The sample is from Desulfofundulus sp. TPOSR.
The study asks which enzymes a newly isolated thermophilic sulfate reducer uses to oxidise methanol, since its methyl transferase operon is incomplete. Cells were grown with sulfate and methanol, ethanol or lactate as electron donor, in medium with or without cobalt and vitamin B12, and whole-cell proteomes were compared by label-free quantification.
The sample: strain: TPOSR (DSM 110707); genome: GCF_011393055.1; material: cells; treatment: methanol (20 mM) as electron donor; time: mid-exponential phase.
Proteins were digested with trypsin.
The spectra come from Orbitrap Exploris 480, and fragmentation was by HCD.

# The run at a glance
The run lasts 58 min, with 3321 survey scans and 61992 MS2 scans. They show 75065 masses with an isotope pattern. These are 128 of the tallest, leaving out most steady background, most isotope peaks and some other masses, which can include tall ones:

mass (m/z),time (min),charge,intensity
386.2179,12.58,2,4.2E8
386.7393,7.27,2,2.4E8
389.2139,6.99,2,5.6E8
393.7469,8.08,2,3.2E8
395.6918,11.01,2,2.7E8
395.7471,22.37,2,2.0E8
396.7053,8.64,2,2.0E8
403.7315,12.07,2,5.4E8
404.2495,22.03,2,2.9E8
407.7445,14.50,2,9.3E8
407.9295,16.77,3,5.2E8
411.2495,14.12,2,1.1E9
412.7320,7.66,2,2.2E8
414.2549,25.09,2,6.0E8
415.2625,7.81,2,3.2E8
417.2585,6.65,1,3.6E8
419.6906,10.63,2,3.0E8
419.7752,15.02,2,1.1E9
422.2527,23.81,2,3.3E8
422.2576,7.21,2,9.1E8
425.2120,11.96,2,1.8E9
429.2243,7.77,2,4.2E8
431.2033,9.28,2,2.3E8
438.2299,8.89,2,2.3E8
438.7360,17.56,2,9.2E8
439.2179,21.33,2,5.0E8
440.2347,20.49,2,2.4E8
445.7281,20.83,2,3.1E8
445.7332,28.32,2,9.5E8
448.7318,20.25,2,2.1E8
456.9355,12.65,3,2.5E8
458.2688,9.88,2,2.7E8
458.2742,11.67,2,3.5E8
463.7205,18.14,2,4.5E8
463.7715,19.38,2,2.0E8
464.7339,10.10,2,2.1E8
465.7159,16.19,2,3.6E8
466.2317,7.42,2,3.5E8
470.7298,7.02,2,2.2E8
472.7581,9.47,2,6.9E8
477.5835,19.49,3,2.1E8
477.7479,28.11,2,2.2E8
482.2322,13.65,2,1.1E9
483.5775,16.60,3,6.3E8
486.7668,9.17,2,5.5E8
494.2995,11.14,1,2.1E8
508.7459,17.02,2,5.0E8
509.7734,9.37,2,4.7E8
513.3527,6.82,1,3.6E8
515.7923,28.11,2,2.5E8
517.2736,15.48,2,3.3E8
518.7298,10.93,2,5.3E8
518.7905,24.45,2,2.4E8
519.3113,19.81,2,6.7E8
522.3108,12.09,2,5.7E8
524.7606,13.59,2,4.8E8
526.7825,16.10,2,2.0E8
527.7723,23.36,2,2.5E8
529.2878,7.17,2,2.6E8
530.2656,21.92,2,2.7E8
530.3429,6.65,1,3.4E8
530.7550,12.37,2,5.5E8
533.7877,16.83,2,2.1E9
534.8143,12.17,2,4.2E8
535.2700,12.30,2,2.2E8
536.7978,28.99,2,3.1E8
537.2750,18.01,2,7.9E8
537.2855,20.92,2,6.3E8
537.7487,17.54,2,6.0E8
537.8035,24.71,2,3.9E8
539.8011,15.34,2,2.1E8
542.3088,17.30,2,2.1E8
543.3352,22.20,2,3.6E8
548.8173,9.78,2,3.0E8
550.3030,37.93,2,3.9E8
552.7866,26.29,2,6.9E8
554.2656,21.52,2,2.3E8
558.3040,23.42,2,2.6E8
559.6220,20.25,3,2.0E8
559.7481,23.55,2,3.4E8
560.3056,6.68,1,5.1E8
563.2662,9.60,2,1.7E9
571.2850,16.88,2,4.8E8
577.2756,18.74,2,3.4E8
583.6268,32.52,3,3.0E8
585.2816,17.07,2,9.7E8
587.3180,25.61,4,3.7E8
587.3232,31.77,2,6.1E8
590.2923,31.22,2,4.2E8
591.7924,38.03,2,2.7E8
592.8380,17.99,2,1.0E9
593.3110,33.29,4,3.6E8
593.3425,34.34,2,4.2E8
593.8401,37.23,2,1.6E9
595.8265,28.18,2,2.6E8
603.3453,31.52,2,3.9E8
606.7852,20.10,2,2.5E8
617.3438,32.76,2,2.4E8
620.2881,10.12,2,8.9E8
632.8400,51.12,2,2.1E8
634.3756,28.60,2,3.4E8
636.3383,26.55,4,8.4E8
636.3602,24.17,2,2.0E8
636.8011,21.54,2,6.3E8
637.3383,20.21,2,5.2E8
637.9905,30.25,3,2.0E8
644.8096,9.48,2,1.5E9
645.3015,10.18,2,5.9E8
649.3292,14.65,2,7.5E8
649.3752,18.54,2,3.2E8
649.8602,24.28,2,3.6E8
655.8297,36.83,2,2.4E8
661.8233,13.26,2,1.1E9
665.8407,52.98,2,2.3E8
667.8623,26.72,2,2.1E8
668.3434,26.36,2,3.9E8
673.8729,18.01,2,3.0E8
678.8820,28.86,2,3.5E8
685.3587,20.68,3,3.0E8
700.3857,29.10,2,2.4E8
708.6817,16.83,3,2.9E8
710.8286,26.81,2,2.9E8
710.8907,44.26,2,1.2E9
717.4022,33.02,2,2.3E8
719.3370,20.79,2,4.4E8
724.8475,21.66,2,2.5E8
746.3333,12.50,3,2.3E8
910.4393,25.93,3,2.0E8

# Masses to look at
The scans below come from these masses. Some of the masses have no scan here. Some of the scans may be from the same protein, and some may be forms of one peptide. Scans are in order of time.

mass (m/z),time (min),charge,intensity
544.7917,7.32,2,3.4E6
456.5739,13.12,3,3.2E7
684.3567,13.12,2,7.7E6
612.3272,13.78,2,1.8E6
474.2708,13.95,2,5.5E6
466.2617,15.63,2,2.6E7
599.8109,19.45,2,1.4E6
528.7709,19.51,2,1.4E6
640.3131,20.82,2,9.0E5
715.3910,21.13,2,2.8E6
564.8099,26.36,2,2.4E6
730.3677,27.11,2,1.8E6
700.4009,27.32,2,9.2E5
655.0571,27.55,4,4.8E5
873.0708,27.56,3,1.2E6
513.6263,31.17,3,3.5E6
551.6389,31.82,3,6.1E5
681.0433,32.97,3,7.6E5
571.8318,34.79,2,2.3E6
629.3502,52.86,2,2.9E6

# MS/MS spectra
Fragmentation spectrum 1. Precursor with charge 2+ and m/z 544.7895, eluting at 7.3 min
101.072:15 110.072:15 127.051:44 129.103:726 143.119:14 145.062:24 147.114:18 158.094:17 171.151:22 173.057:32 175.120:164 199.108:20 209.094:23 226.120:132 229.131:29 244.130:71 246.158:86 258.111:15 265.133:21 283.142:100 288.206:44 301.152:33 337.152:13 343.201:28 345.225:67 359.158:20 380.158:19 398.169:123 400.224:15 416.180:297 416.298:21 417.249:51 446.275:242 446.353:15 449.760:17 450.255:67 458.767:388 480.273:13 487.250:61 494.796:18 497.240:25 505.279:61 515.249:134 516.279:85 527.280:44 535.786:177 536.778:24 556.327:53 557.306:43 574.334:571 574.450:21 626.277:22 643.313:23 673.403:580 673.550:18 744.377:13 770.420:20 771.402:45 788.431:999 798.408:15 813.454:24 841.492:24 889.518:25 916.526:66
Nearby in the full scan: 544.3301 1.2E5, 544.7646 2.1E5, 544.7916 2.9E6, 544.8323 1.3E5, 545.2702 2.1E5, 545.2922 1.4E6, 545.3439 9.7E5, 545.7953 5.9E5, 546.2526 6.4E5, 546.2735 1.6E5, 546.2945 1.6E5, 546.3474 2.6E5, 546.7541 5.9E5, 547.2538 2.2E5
Call: GDKDVQTVAR (almost certain)
Annotated peaks:
Imm-Q: 101.072
a2: 145.062
y1-NH3: 158.094
b2: 173.057
y1: 175.120
y2-NH3: 229.131
internal DK: 244.130
y2: 246.158
b3-H2O: 283.142
b3: 301.152
internal KDV: 343.201
y3: 345.225
internal DKD: 359.158
b4-H2O: 398.169
internal QTVA: 400.224
b4: 416.180
y4: 446.275
y8-H2O²⁺: 449.760
y8-NH3²⁺: 450.255
y8²⁺: 458.767
b5-H2O: 497.240
b5: 515.249
y9²⁺: 516.279
parent-H2O²⁺: 535.786
y5-H2O: 556.327
y5-NH3: 557.306
y5: 574.334
b6-NH3: 626.277
b6: 643.313
y6: 673.403
y7-H2O: 770.420
y7-NH3: 771.402
y7: 788.431
y8: 916.526

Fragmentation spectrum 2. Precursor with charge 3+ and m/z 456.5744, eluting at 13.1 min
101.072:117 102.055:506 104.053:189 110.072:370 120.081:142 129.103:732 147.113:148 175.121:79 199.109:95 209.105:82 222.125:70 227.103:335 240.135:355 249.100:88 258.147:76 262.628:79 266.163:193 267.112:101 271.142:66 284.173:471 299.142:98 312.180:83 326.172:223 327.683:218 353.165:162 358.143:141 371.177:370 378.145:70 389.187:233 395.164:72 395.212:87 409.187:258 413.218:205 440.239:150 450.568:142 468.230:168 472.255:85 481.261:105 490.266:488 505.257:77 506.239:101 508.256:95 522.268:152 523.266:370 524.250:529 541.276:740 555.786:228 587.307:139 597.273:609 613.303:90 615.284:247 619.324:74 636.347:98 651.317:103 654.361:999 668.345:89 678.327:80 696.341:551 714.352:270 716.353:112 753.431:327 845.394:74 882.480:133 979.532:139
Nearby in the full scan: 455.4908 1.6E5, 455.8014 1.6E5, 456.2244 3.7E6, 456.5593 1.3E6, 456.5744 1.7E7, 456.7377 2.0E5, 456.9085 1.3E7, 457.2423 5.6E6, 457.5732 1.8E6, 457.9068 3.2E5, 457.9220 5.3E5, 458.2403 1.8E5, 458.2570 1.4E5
Call: EKMPEVIQEHK (almost certain)
Annotated peaks:
Imm-Q: 101.072
a1: 102.055
Imm-M: 104.053
Imm-H: 110.072
y1-H2O: 129.103
y1: 147.113
internal PE-CO: 199.109
internal PE: 227.103
b2-H2O: 240.135
internal EH-H2O: 249.100
b2: 258.147
y4-NH3²⁺: 262.628
y2-H2O: 266.163
internal EH: 267.112
y4²⁺: 271.142
y2: 284.173
b5-H2O²⁺: 299.142
internal PEV: 326.172
y5²⁺: 327.683
internal MPE: 358.143
b3-H2O: 371.177
b3: 389.187
y3: 413.218
parent-H2O³⁺: 450.568
b4-H2O: 468.230
y8-H2O²⁺: 481.261
y8²⁺: 490.266
internal IQEH: 508.256
y4-H2O: 523.266
y4-NH3: 524.250
y4: 541.276
y9²⁺: 555.786
b5-H2O: 597.273
b5: 615.284
y5-H2O: 636.347
y5: 654.361
b6-H2O: 696.341
b6: 714.352
y6: 753.431
y7: 882.480
y8: 979.532

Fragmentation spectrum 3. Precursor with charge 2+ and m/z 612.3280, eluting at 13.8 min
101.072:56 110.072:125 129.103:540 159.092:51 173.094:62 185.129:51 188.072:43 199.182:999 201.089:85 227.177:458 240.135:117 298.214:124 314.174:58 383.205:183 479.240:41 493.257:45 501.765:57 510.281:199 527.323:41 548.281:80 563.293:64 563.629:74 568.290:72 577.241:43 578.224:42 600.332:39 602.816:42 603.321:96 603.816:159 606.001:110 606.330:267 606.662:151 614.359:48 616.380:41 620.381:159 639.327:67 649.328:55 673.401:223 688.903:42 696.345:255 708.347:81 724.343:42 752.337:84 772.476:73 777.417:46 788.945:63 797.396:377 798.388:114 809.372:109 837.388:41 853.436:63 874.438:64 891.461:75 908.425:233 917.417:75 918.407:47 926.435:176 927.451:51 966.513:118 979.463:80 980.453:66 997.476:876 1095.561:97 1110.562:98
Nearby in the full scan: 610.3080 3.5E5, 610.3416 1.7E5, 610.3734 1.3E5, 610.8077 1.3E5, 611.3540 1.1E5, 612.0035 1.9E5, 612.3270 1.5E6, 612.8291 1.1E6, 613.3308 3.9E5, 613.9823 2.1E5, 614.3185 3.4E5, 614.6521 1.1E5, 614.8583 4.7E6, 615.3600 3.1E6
Call: IIAETGAGQHGVA (almost certain)
Annotated peaks:
Imm-Q: 101.072
Imm-H: 110.072
internal AE-CO: 173.094
internal IA: 185.129
a2: 199.182
internal AE: 201.089
b2: 227.177
b3: 298.214
internal IAE: 314.174
y4: 383.205
y6: 568.290
parent-H2O²⁺: 603.321
parent-NH3²⁺: 603.816
y7: 639.327
y8: 696.345
y9: 797.396
y10-H2O: 908.425
y10: 926.435
y11-H2O: 979.463
y11-NH3: 980.453
y11: 997.476
y12: 1110.562

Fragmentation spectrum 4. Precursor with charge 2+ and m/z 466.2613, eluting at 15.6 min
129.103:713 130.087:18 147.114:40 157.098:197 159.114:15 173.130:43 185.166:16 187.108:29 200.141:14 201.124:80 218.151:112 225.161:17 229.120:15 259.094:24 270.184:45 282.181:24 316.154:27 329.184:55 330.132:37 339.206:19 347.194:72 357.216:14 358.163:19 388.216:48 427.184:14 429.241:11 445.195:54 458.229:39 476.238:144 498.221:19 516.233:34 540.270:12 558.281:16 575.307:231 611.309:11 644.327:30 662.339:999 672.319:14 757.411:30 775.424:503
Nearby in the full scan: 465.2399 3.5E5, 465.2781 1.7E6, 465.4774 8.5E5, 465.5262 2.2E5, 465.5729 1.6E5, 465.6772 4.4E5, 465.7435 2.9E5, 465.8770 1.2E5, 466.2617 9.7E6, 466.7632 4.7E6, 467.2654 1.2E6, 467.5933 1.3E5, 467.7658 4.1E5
Call: GVISVEEAK (almost certain)
Annotated peaks:
a2: 129.103
y1-NH3: 130.087
y1: 147.114
b2: 157.098
internal SV-CO: 159.114
internal SV: 187.108
y2-H2O: 200.141
y2-NH3: 201.124
y2: 218.151
internal VE: 229.120
internal EE: 259.094
b3: 270.184
internal SVE: 316.154
y3-H2O: 329.184
internal EEA: 330.132
b4-H2O: 339.206
y3: 347.194
b4: 357.216
internal VEE: 358.163
y7²⁺: 388.216
y8-NH3²⁺: 429.241
internal SVEE: 445.195
y4-H2O: 458.229
y4: 476.238
y5-NH3: 558.281
y5: 575.307
y6-H2O: 644.327
y6: 662.339
y7-H2O: 757.411
y7: 775.424

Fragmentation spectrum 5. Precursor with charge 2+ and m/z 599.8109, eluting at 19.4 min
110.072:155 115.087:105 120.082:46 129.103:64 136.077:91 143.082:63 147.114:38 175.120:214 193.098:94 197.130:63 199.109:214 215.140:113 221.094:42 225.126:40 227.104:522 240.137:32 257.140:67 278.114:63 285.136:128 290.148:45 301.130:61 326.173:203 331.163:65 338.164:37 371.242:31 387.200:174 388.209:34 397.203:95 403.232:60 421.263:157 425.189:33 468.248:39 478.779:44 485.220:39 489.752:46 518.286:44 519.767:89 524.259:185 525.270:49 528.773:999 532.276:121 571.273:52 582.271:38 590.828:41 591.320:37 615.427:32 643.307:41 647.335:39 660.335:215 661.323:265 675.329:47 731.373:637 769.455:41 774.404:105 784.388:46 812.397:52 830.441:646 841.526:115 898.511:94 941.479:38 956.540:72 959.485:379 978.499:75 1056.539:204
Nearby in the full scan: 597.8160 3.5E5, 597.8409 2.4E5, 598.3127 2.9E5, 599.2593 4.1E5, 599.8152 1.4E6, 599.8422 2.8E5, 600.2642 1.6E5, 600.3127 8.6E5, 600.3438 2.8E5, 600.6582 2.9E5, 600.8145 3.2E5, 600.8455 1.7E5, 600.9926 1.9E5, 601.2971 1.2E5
Call: AAPEVAQELDR (almost certain)
Annotated peaks:
a2: 115.087
b2: 143.082
y1: 175.120
internal PE-CO: 199.109
internal PE: 227.104
b3: 240.137
y2: 290.148
internal PEV: 326.173
y3: 403.232
b5: 468.248
y9-H2O²⁺: 519.767
internal PEVAQ: 525.270
y9²⁺: 528.773
y4: 532.276
y5-NH3: 643.307
y5: 660.335
y6: 731.373
y7: 830.441
y8-H2O: 941.479
y8: 959.485
y9: 1056.539

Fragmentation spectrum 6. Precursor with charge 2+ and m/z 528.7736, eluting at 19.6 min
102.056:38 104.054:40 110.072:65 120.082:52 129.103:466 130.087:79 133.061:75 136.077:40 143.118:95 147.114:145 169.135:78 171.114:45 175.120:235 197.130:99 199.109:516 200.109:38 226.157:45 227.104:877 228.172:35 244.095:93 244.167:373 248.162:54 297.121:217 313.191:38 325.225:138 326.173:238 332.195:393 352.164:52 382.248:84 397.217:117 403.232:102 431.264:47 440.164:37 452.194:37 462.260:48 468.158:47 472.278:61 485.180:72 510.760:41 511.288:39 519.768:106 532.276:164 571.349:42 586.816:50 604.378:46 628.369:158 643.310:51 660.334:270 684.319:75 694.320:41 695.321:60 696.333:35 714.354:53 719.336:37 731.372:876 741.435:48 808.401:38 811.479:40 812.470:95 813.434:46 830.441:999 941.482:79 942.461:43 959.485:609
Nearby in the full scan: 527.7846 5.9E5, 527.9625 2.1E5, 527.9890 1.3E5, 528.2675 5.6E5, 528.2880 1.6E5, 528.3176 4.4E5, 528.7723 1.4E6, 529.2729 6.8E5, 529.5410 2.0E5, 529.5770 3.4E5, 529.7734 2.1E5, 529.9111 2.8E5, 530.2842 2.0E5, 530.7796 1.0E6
Compared with scan 5, the neutral mass is about 142.07 Da lighter. Shared peaks include scan 5's y1, y3, y4, y5, y6, y7 and y8. Shifted by that mass: scan 5's b5 to 326.173 (b3 here).
Call: PEVAQELDR (almost certain)
Annotated peaks:
Imm-E: 102.056
internal VA-CO: 143.118
internal VA: 171.114
y1: 175.120
a2: 199.109
b2: 227.104
b3: 326.173
y3: 403.232
parent-H2O²⁺: 519.768
y4: 532.276
y5-NH3: 643.310
y5: 660.334
y6: 731.372
y7: 830.441
y8-H2O: 941.482
y8-NH3: 942.461
y8: 959.485

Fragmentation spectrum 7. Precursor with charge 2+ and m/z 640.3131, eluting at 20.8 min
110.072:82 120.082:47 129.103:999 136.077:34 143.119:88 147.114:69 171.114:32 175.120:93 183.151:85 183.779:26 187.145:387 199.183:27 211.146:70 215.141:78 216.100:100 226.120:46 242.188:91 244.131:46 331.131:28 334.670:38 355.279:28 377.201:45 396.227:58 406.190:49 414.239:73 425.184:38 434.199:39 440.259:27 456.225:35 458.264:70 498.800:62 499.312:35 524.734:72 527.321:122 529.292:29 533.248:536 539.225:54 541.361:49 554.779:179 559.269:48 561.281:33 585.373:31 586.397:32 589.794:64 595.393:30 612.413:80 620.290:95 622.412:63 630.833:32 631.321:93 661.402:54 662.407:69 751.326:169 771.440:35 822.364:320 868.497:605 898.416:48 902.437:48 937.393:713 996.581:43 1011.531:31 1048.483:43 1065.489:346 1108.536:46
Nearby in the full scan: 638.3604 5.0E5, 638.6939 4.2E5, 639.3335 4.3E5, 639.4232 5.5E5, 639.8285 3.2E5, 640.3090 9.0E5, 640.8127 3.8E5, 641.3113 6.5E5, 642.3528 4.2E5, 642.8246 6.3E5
Call: TLKDAMNEAMR (almost certain)
Annotated peaks:
y1: 175.120
a2: 187.145
b2: 215.141
internal LK: 242.188
internal KD: 244.131
y3: 377.201
b4-H2O: 440.259
b4: 458.264
y9-NH3²⁺: 524.734
y9²⁺: 533.248
y10²⁺: 589.794
y5: 620.290
y6: 751.326
y7: 822.364
y8: 937.393
y9: 1065.489

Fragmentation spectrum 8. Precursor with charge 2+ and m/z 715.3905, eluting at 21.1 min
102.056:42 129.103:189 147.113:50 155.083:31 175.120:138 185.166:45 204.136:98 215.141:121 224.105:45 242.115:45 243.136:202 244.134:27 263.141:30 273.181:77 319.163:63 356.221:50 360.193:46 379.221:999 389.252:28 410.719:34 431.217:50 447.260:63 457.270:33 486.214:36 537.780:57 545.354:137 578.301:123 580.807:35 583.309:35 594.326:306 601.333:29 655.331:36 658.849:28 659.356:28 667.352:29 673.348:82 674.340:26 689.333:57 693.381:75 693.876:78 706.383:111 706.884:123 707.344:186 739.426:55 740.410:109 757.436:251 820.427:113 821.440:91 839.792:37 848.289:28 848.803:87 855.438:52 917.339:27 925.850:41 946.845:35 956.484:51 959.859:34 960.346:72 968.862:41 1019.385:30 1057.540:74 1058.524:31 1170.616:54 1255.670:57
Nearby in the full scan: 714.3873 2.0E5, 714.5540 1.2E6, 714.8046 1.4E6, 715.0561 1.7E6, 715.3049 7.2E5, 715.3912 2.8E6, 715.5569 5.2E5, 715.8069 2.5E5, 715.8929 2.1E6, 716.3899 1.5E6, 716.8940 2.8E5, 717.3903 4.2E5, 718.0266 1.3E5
Call: IELTTDPDRLTR (almost certain)
Annotated peaks:
Imm-E: 102.056
y1: 175.120
a2: 215.141
b2: 243.136
b3: 356.221
y6²⁺: 379.221
y3: 389.252
internal LTTD: 431.217
b4: 457.270
y9²⁺: 537.780
y4: 545.354
y10²⁺: 594.326
b6-H2O: 655.331
y11²⁺: 658.849
y11²⁺+i: 659.356
b6: 673.348
parent-H2O²⁺: 706.383
parent-NH3²⁺: 706.884
y6-H2O: 739.426
y6-NH3: 740.410
y6: 757.436
y7-NH3: 855.438
y8-NH3: 956.484
y9-NH3: 1057.540
y10-NH3: 1170.616
b11: 1255.670

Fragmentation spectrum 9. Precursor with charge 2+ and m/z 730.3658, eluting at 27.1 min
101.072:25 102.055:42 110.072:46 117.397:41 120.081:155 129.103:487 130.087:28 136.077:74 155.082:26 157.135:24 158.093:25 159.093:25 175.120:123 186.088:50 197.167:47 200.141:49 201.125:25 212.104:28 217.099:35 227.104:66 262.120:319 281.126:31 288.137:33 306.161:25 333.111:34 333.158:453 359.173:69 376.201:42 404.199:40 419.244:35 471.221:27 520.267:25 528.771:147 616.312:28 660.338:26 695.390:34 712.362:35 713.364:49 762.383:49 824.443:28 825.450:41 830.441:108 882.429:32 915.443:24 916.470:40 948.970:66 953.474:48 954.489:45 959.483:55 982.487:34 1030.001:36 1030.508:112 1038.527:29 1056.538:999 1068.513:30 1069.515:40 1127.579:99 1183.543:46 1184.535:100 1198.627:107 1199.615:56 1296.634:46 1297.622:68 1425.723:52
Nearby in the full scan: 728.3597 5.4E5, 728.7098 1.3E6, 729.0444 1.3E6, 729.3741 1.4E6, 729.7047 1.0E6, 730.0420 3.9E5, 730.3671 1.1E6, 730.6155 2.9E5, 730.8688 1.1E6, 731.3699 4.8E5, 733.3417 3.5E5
Relative to scan 5, this peptide measures about 261.11 Da heavier. Shared peaks include scan 5's y1, y5, y7, y8, y9 and y9²⁺. Moved by the same mass: that scan's b2 to 404.199 (b4 here).
Call: FNAAPEVAQELDR (almost certain)
Annotated peaks:
Imm-Q: 101.072
Imm-E: 102.055
Imm-F: 120.081
y1-NH3: 158.093
y1: 175.120
internal NA: 186.088
internal PE: 227.104
b2: 262.120
b3: 333.158
a4: 376.201
b4: 404.199
y9²⁺: 528.771
y5: 660.338
y6-H2O: 713.364
y7: 830.441
y8: 959.483
y9-H2O: 1038.527
y9: 1056.538
y10: 1127.579
y11: 1198.627

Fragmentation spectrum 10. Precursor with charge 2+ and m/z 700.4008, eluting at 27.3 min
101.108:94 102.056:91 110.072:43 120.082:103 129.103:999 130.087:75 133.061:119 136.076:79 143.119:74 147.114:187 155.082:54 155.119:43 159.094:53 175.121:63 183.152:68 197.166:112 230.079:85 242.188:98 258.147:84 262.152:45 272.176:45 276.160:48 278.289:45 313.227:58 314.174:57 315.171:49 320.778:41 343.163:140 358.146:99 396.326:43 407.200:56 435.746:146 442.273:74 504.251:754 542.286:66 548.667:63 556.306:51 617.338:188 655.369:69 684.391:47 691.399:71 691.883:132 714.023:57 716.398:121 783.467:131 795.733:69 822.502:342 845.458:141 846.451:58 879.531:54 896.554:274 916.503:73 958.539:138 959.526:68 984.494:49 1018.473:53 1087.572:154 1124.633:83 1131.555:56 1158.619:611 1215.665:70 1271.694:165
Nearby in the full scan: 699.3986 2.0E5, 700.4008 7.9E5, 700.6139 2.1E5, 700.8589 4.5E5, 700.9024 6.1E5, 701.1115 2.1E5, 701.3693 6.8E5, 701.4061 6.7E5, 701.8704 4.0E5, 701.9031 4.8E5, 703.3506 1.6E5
Call: KIAELEVLPMEK (almost certain)
Annotated peaks:
a1: 101.108
Imm-E: 102.056
y1-H2O: 129.103
y1-NH3: 130.087
y1: 147.114
b2: 242.188
y2-H2O: 258.147
y2: 276.160
b3: 313.227
internal IAE: 314.174
internal PME: 358.146
y3: 407.200
b4: 442.273
y4: 504.251
y5: 617.338
b6: 684.391
parent-H2O²⁺: 691.399
parent-NH3²⁺: 691.883
y6: 716.398
b7: 783.467
y7: 845.458
b8-NH3: 879.531
b8: 896.554
y8: 958.539
y9: 1087.572
b10: 1124.633
y10: 1158.619
y11: 1271.694

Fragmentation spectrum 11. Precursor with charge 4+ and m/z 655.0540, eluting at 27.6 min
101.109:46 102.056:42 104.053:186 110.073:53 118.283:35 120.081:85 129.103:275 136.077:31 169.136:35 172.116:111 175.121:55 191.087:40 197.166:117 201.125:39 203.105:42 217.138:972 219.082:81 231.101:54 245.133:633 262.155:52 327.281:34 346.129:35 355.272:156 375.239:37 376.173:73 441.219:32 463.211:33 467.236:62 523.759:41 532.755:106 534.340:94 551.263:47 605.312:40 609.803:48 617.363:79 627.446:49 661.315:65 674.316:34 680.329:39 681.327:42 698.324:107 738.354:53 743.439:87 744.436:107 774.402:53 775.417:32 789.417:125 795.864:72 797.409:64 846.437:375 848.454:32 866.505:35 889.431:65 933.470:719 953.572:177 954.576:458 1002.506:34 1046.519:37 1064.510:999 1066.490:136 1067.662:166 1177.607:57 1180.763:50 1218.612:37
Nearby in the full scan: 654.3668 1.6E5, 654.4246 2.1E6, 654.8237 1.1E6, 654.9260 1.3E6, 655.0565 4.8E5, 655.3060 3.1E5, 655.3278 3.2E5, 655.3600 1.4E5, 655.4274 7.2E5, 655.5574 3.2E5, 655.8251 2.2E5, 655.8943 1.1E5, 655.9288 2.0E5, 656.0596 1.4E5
Call: QHGEVFVTEDGAETDLDLGHYER (highly likely)
Annotated peaks:
Imm-E: 102.056
Imm-H: 110.073
Imm-F: 120.081
Imm-Y: 136.077
y1: 175.121
b8-NH3²⁺: 441.219
y3: 467.236
b5: 551.263
y10²⁺: 609.803
y5: 661.315
y11²⁺: 674.316
b6-H2O: 680.329
b6: 698.324
y13²⁺: 738.354
y6: 774.402
y14²⁺: 795.864
b7: 797.409
y7: 889.431
y8: 1002.506
y10: 1218.612

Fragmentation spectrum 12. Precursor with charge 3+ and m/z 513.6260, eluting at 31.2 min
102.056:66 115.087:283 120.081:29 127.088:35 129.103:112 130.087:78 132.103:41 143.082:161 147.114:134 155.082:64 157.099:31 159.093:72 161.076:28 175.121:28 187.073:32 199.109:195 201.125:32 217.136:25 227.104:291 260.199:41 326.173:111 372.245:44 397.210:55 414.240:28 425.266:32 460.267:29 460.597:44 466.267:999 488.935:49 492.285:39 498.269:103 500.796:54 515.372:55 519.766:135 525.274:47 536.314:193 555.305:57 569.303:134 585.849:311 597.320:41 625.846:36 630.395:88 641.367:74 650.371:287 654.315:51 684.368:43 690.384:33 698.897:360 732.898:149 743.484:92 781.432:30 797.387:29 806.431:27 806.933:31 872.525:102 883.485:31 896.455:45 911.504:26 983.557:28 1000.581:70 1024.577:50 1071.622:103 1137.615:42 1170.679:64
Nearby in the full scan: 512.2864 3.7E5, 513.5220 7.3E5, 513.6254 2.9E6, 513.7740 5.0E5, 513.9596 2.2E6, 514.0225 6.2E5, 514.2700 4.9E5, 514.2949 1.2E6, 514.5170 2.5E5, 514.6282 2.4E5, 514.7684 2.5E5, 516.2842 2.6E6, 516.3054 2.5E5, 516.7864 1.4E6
Relative to scan 5, this peptide measures about 340.25 Da heavier. Shared peaks include that scan's b2. Shifted by that mass: that scan's y1 to 515.372 (y4 here), y2 to 630.395 (y5 here), y3 to 743.484 (y6 here), y4 to 872.525 (y7 here), y5 to 1000.581 (y8 here).
Call: AAPEVAQELDRVLK (almost certain)
Annotated peaks:
Imm-E: 102.056
a2: 115.087
y1-H2O: 129.103
y1-NH3: 130.087
b2: 143.082
y1: 147.114
internal PE-CO: 199.109
internal PE: 227.104
y2: 260.199
internal PEV: 326.173
y6²⁺: 372.245
internal APEV: 397.210
y12³⁺: 466.267
y8-NH3²⁺: 492.285
y8²⁺: 500.796
y4: 515.372
y9²⁺: 536.314
y10²⁺: 585.849
y5: 630.395
y11-H2O²⁺: 641.367
y11²⁺: 650.371
internal PEVAQE: 654.315
y12-NH3²⁺: 690.384
y12²⁺: 698.897
y6: 743.484
y7: 872.525
y8-NH3: 983.557
y8: 1000.581
y9: 1071.622

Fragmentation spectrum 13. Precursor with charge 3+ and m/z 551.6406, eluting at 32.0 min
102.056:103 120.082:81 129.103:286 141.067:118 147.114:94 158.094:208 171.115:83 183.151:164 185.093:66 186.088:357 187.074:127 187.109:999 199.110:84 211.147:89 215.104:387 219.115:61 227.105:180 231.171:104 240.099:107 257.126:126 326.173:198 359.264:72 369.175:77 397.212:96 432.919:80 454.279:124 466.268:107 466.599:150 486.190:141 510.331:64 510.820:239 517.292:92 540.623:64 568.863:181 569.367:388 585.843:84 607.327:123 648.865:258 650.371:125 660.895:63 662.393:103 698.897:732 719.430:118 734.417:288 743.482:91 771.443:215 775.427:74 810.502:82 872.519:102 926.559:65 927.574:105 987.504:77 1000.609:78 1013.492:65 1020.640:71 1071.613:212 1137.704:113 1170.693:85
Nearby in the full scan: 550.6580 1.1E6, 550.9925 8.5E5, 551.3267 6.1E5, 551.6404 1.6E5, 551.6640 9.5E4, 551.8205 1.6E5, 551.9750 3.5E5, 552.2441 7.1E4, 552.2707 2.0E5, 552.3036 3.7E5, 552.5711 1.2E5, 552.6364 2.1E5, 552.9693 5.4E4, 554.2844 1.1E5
Relative to scan 12, the neutral mass is about 114.04 Da heavier. The peaks in common include that scan's y1, y6, y7, y9, y10²⁺, y11²⁺, y12²⁺ and y12³⁺. Shifted by that mass: scan 12's b2 to 257.126 (b3 here).
Call: NAAPEVAQELDRVLK (almost certain)
Annotated peaks:
Imm-E: 102.056
y1-H2O: 129.103
y1: 147.114
a2: 158.094
b2: 186.088
b3-NH3: 240.099
b3: 257.126
internal PEV: 326.173
y3: 359.264
internal APEV: 397.212
y12³⁺: 466.268
y12³⁺+i: 466.599
y10²⁺: 585.843
y11²⁺: 650.371
y12²⁺: 698.897
y13²⁺: 734.417
y6: 743.482
y7: 872.519
y9: 1071.613
y10: 1170.693

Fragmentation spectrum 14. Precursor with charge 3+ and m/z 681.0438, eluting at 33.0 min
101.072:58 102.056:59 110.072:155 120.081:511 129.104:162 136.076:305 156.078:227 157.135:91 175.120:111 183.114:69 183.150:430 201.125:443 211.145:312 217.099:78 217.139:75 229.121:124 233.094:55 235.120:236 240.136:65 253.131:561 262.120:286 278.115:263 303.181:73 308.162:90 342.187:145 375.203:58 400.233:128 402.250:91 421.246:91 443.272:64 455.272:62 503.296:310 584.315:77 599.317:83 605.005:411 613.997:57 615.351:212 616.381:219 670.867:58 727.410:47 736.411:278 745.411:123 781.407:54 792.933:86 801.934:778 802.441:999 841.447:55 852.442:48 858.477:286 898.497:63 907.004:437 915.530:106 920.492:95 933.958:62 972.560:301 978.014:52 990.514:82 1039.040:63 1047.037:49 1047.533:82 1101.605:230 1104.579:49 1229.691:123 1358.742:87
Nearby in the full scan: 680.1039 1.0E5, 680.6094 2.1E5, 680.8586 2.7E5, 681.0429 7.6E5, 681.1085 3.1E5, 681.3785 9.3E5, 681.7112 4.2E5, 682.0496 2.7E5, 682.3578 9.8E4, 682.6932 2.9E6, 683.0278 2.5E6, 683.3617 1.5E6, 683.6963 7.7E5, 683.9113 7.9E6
Call: EVPLMLEKEGLGEITVQR (almost certain)
Annotated peaks:
Imm-Q: 101.072
a1: 102.056
y1: 175.120
internal PL-CO: 183.150
a2: 201.125
internal PL: 211.145
b2: 229.121
y2: 303.181
b3-H2O: 308.162
internal PLM: 342.187
y3: 402.250
b4-H2O: 421.246
internal PLML: 455.272
y4: 503.296
internal PLMLE: 584.315
y16³⁺: 605.005
y11²⁺: 615.351
y5: 616.381
y12-H2O²⁺: 670.867
y6-H2O: 727.410
y13²⁺: 736.411
y14-H2O²⁺: 792.933
y14²⁺: 801.934
y7: 802.441
y15²⁺: 858.477
y8-NH3: 898.497
y16²⁺: 907.004
y8: 915.530
y9: 972.560
y10: 1101.605
y11: 1229.691
y12: 1358.742

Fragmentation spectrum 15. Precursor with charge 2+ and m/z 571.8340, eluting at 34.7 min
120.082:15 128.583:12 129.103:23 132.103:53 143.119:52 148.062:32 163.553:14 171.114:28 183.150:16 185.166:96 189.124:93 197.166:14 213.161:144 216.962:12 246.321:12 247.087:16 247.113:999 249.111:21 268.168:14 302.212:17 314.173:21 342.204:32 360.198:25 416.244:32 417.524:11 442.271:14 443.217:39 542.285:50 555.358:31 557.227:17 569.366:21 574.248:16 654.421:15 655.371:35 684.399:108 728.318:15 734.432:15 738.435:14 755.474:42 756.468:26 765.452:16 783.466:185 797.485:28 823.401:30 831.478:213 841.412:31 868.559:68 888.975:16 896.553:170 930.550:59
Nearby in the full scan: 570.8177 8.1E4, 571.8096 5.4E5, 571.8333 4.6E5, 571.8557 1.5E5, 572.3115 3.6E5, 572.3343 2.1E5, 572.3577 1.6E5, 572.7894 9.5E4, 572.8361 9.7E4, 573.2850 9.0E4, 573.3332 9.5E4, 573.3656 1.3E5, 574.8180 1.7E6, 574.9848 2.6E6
Against scan 10, this peptide measures about 257.13 Da lighter. Recurring here: scan 10's b4, b6, b7 and b8. Moved by the same mass: that scan's y4 to 247.113 (y2 here), y5 to 360.198 (y3 here).
Call: KIAELEVLPM (almost certain)
Annotated peaks:
internal VL-CO: 185.166
internal VL: 213.161
y2: 247.113
internal IAE: 314.173
internal LEV: 342.204
y3: 360.198
b4: 442.271
internal AELE: 443.217
b5: 555.358
b6: 684.399
a7: 755.474
b7-H2O: 765.452
b7: 783.466
a8: 868.559
b8: 896.553

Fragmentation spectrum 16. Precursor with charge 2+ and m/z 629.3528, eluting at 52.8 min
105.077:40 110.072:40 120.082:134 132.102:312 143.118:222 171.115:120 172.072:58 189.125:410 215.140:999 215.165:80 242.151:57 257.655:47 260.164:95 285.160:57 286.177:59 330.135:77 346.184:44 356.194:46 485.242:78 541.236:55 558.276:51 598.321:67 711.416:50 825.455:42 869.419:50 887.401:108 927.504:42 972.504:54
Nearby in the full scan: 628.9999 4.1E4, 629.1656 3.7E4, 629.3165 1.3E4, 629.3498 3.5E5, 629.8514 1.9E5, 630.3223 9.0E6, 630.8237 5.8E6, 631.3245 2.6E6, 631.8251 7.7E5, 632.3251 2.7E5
Call: NGLEAILNFAPV (highly likely)
Annotated peaks:
Imm-F: 120.082
internal GL-CO: 143.118
internal GL: 171.115
b2: 172.072
y2: 215.140
b3: 285.160
y3: 286.177
b5: 485.242
b6: 598.321
b7: 711.416
b8: 825.455
b9: 972.504

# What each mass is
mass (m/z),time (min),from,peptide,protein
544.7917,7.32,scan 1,GDKDVQTVAR,trpB
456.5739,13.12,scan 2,EKMPEVIQEHK,rex
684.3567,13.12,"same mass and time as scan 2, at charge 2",EKMPEVIQEHK,rex
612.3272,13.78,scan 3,IIAETGAGQHGVA,trpB
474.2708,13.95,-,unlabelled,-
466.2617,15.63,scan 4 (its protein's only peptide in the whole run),GVISVEEAK,2-oxoglutarate ferredoxin oxidoreductase subunit gamma (A0A1M6HU81) (rests on one peptide)
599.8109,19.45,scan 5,AAPEVAQELDR,rpsF
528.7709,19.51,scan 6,PEVAQELDR,rpsF
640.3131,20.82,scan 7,TLKDAMNEAMR,trpB
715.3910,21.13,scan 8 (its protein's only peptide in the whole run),IELTTDPDRLTR,cmk (rests on one peptide)
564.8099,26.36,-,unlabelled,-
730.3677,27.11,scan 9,FNAAPEVAQELDR,rpsF
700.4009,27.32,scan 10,KIAELEVLPMEK,rex
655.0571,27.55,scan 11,QHGEVFVTEDGAETDLDLGHYER,pyrG
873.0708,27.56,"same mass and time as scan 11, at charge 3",QHGEVFVTEDGAETDLDLGHYER,pyrG
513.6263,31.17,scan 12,AAPEVAQELDRVLK,rpsF
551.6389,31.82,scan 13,NAAPEVAQELDRVLK,rpsF
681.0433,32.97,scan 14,EVPLMLEKEGLGEITVQR,pyrG
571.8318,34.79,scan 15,KIAELEVLPM,rex
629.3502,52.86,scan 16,NGLEAILNFAPV,rex

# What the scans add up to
- Scans 1, 3 and 7: 3 peptides of Tryptophan synthase beta chain (trpB, A0A1M6HGP1, Desulfofundulus thermosubterraneus). These scans cover residues 108-120, 167-177 and 381-390 of its 396 residues.
- Scans 2, 10, 15 and 16: 4 peptides of Redox-sensing transcriptional repressor Rex (rex, A0A1M6L7M0, Desulfofundulus thermosubterraneus). These scans cover residues 125-145 and 168-179 of its 213 residues.
- Scans 5, 6, 9, 12 and 13: 5 peptides of Small ribosomal subunit protein bS6 (rpsF, A0A1M6D3X8, Desulfofundulus thermosubterraneus). These scans cover residues 65-80 of its 95 residues.
- Scans 11 and 14: 2 peptides of CTP synthase (pyrG, A0A1M6KBS1, Desulfofundulus thermosubterraneus). These scans cover residues 55-77 and 247-264 of its 536 residues.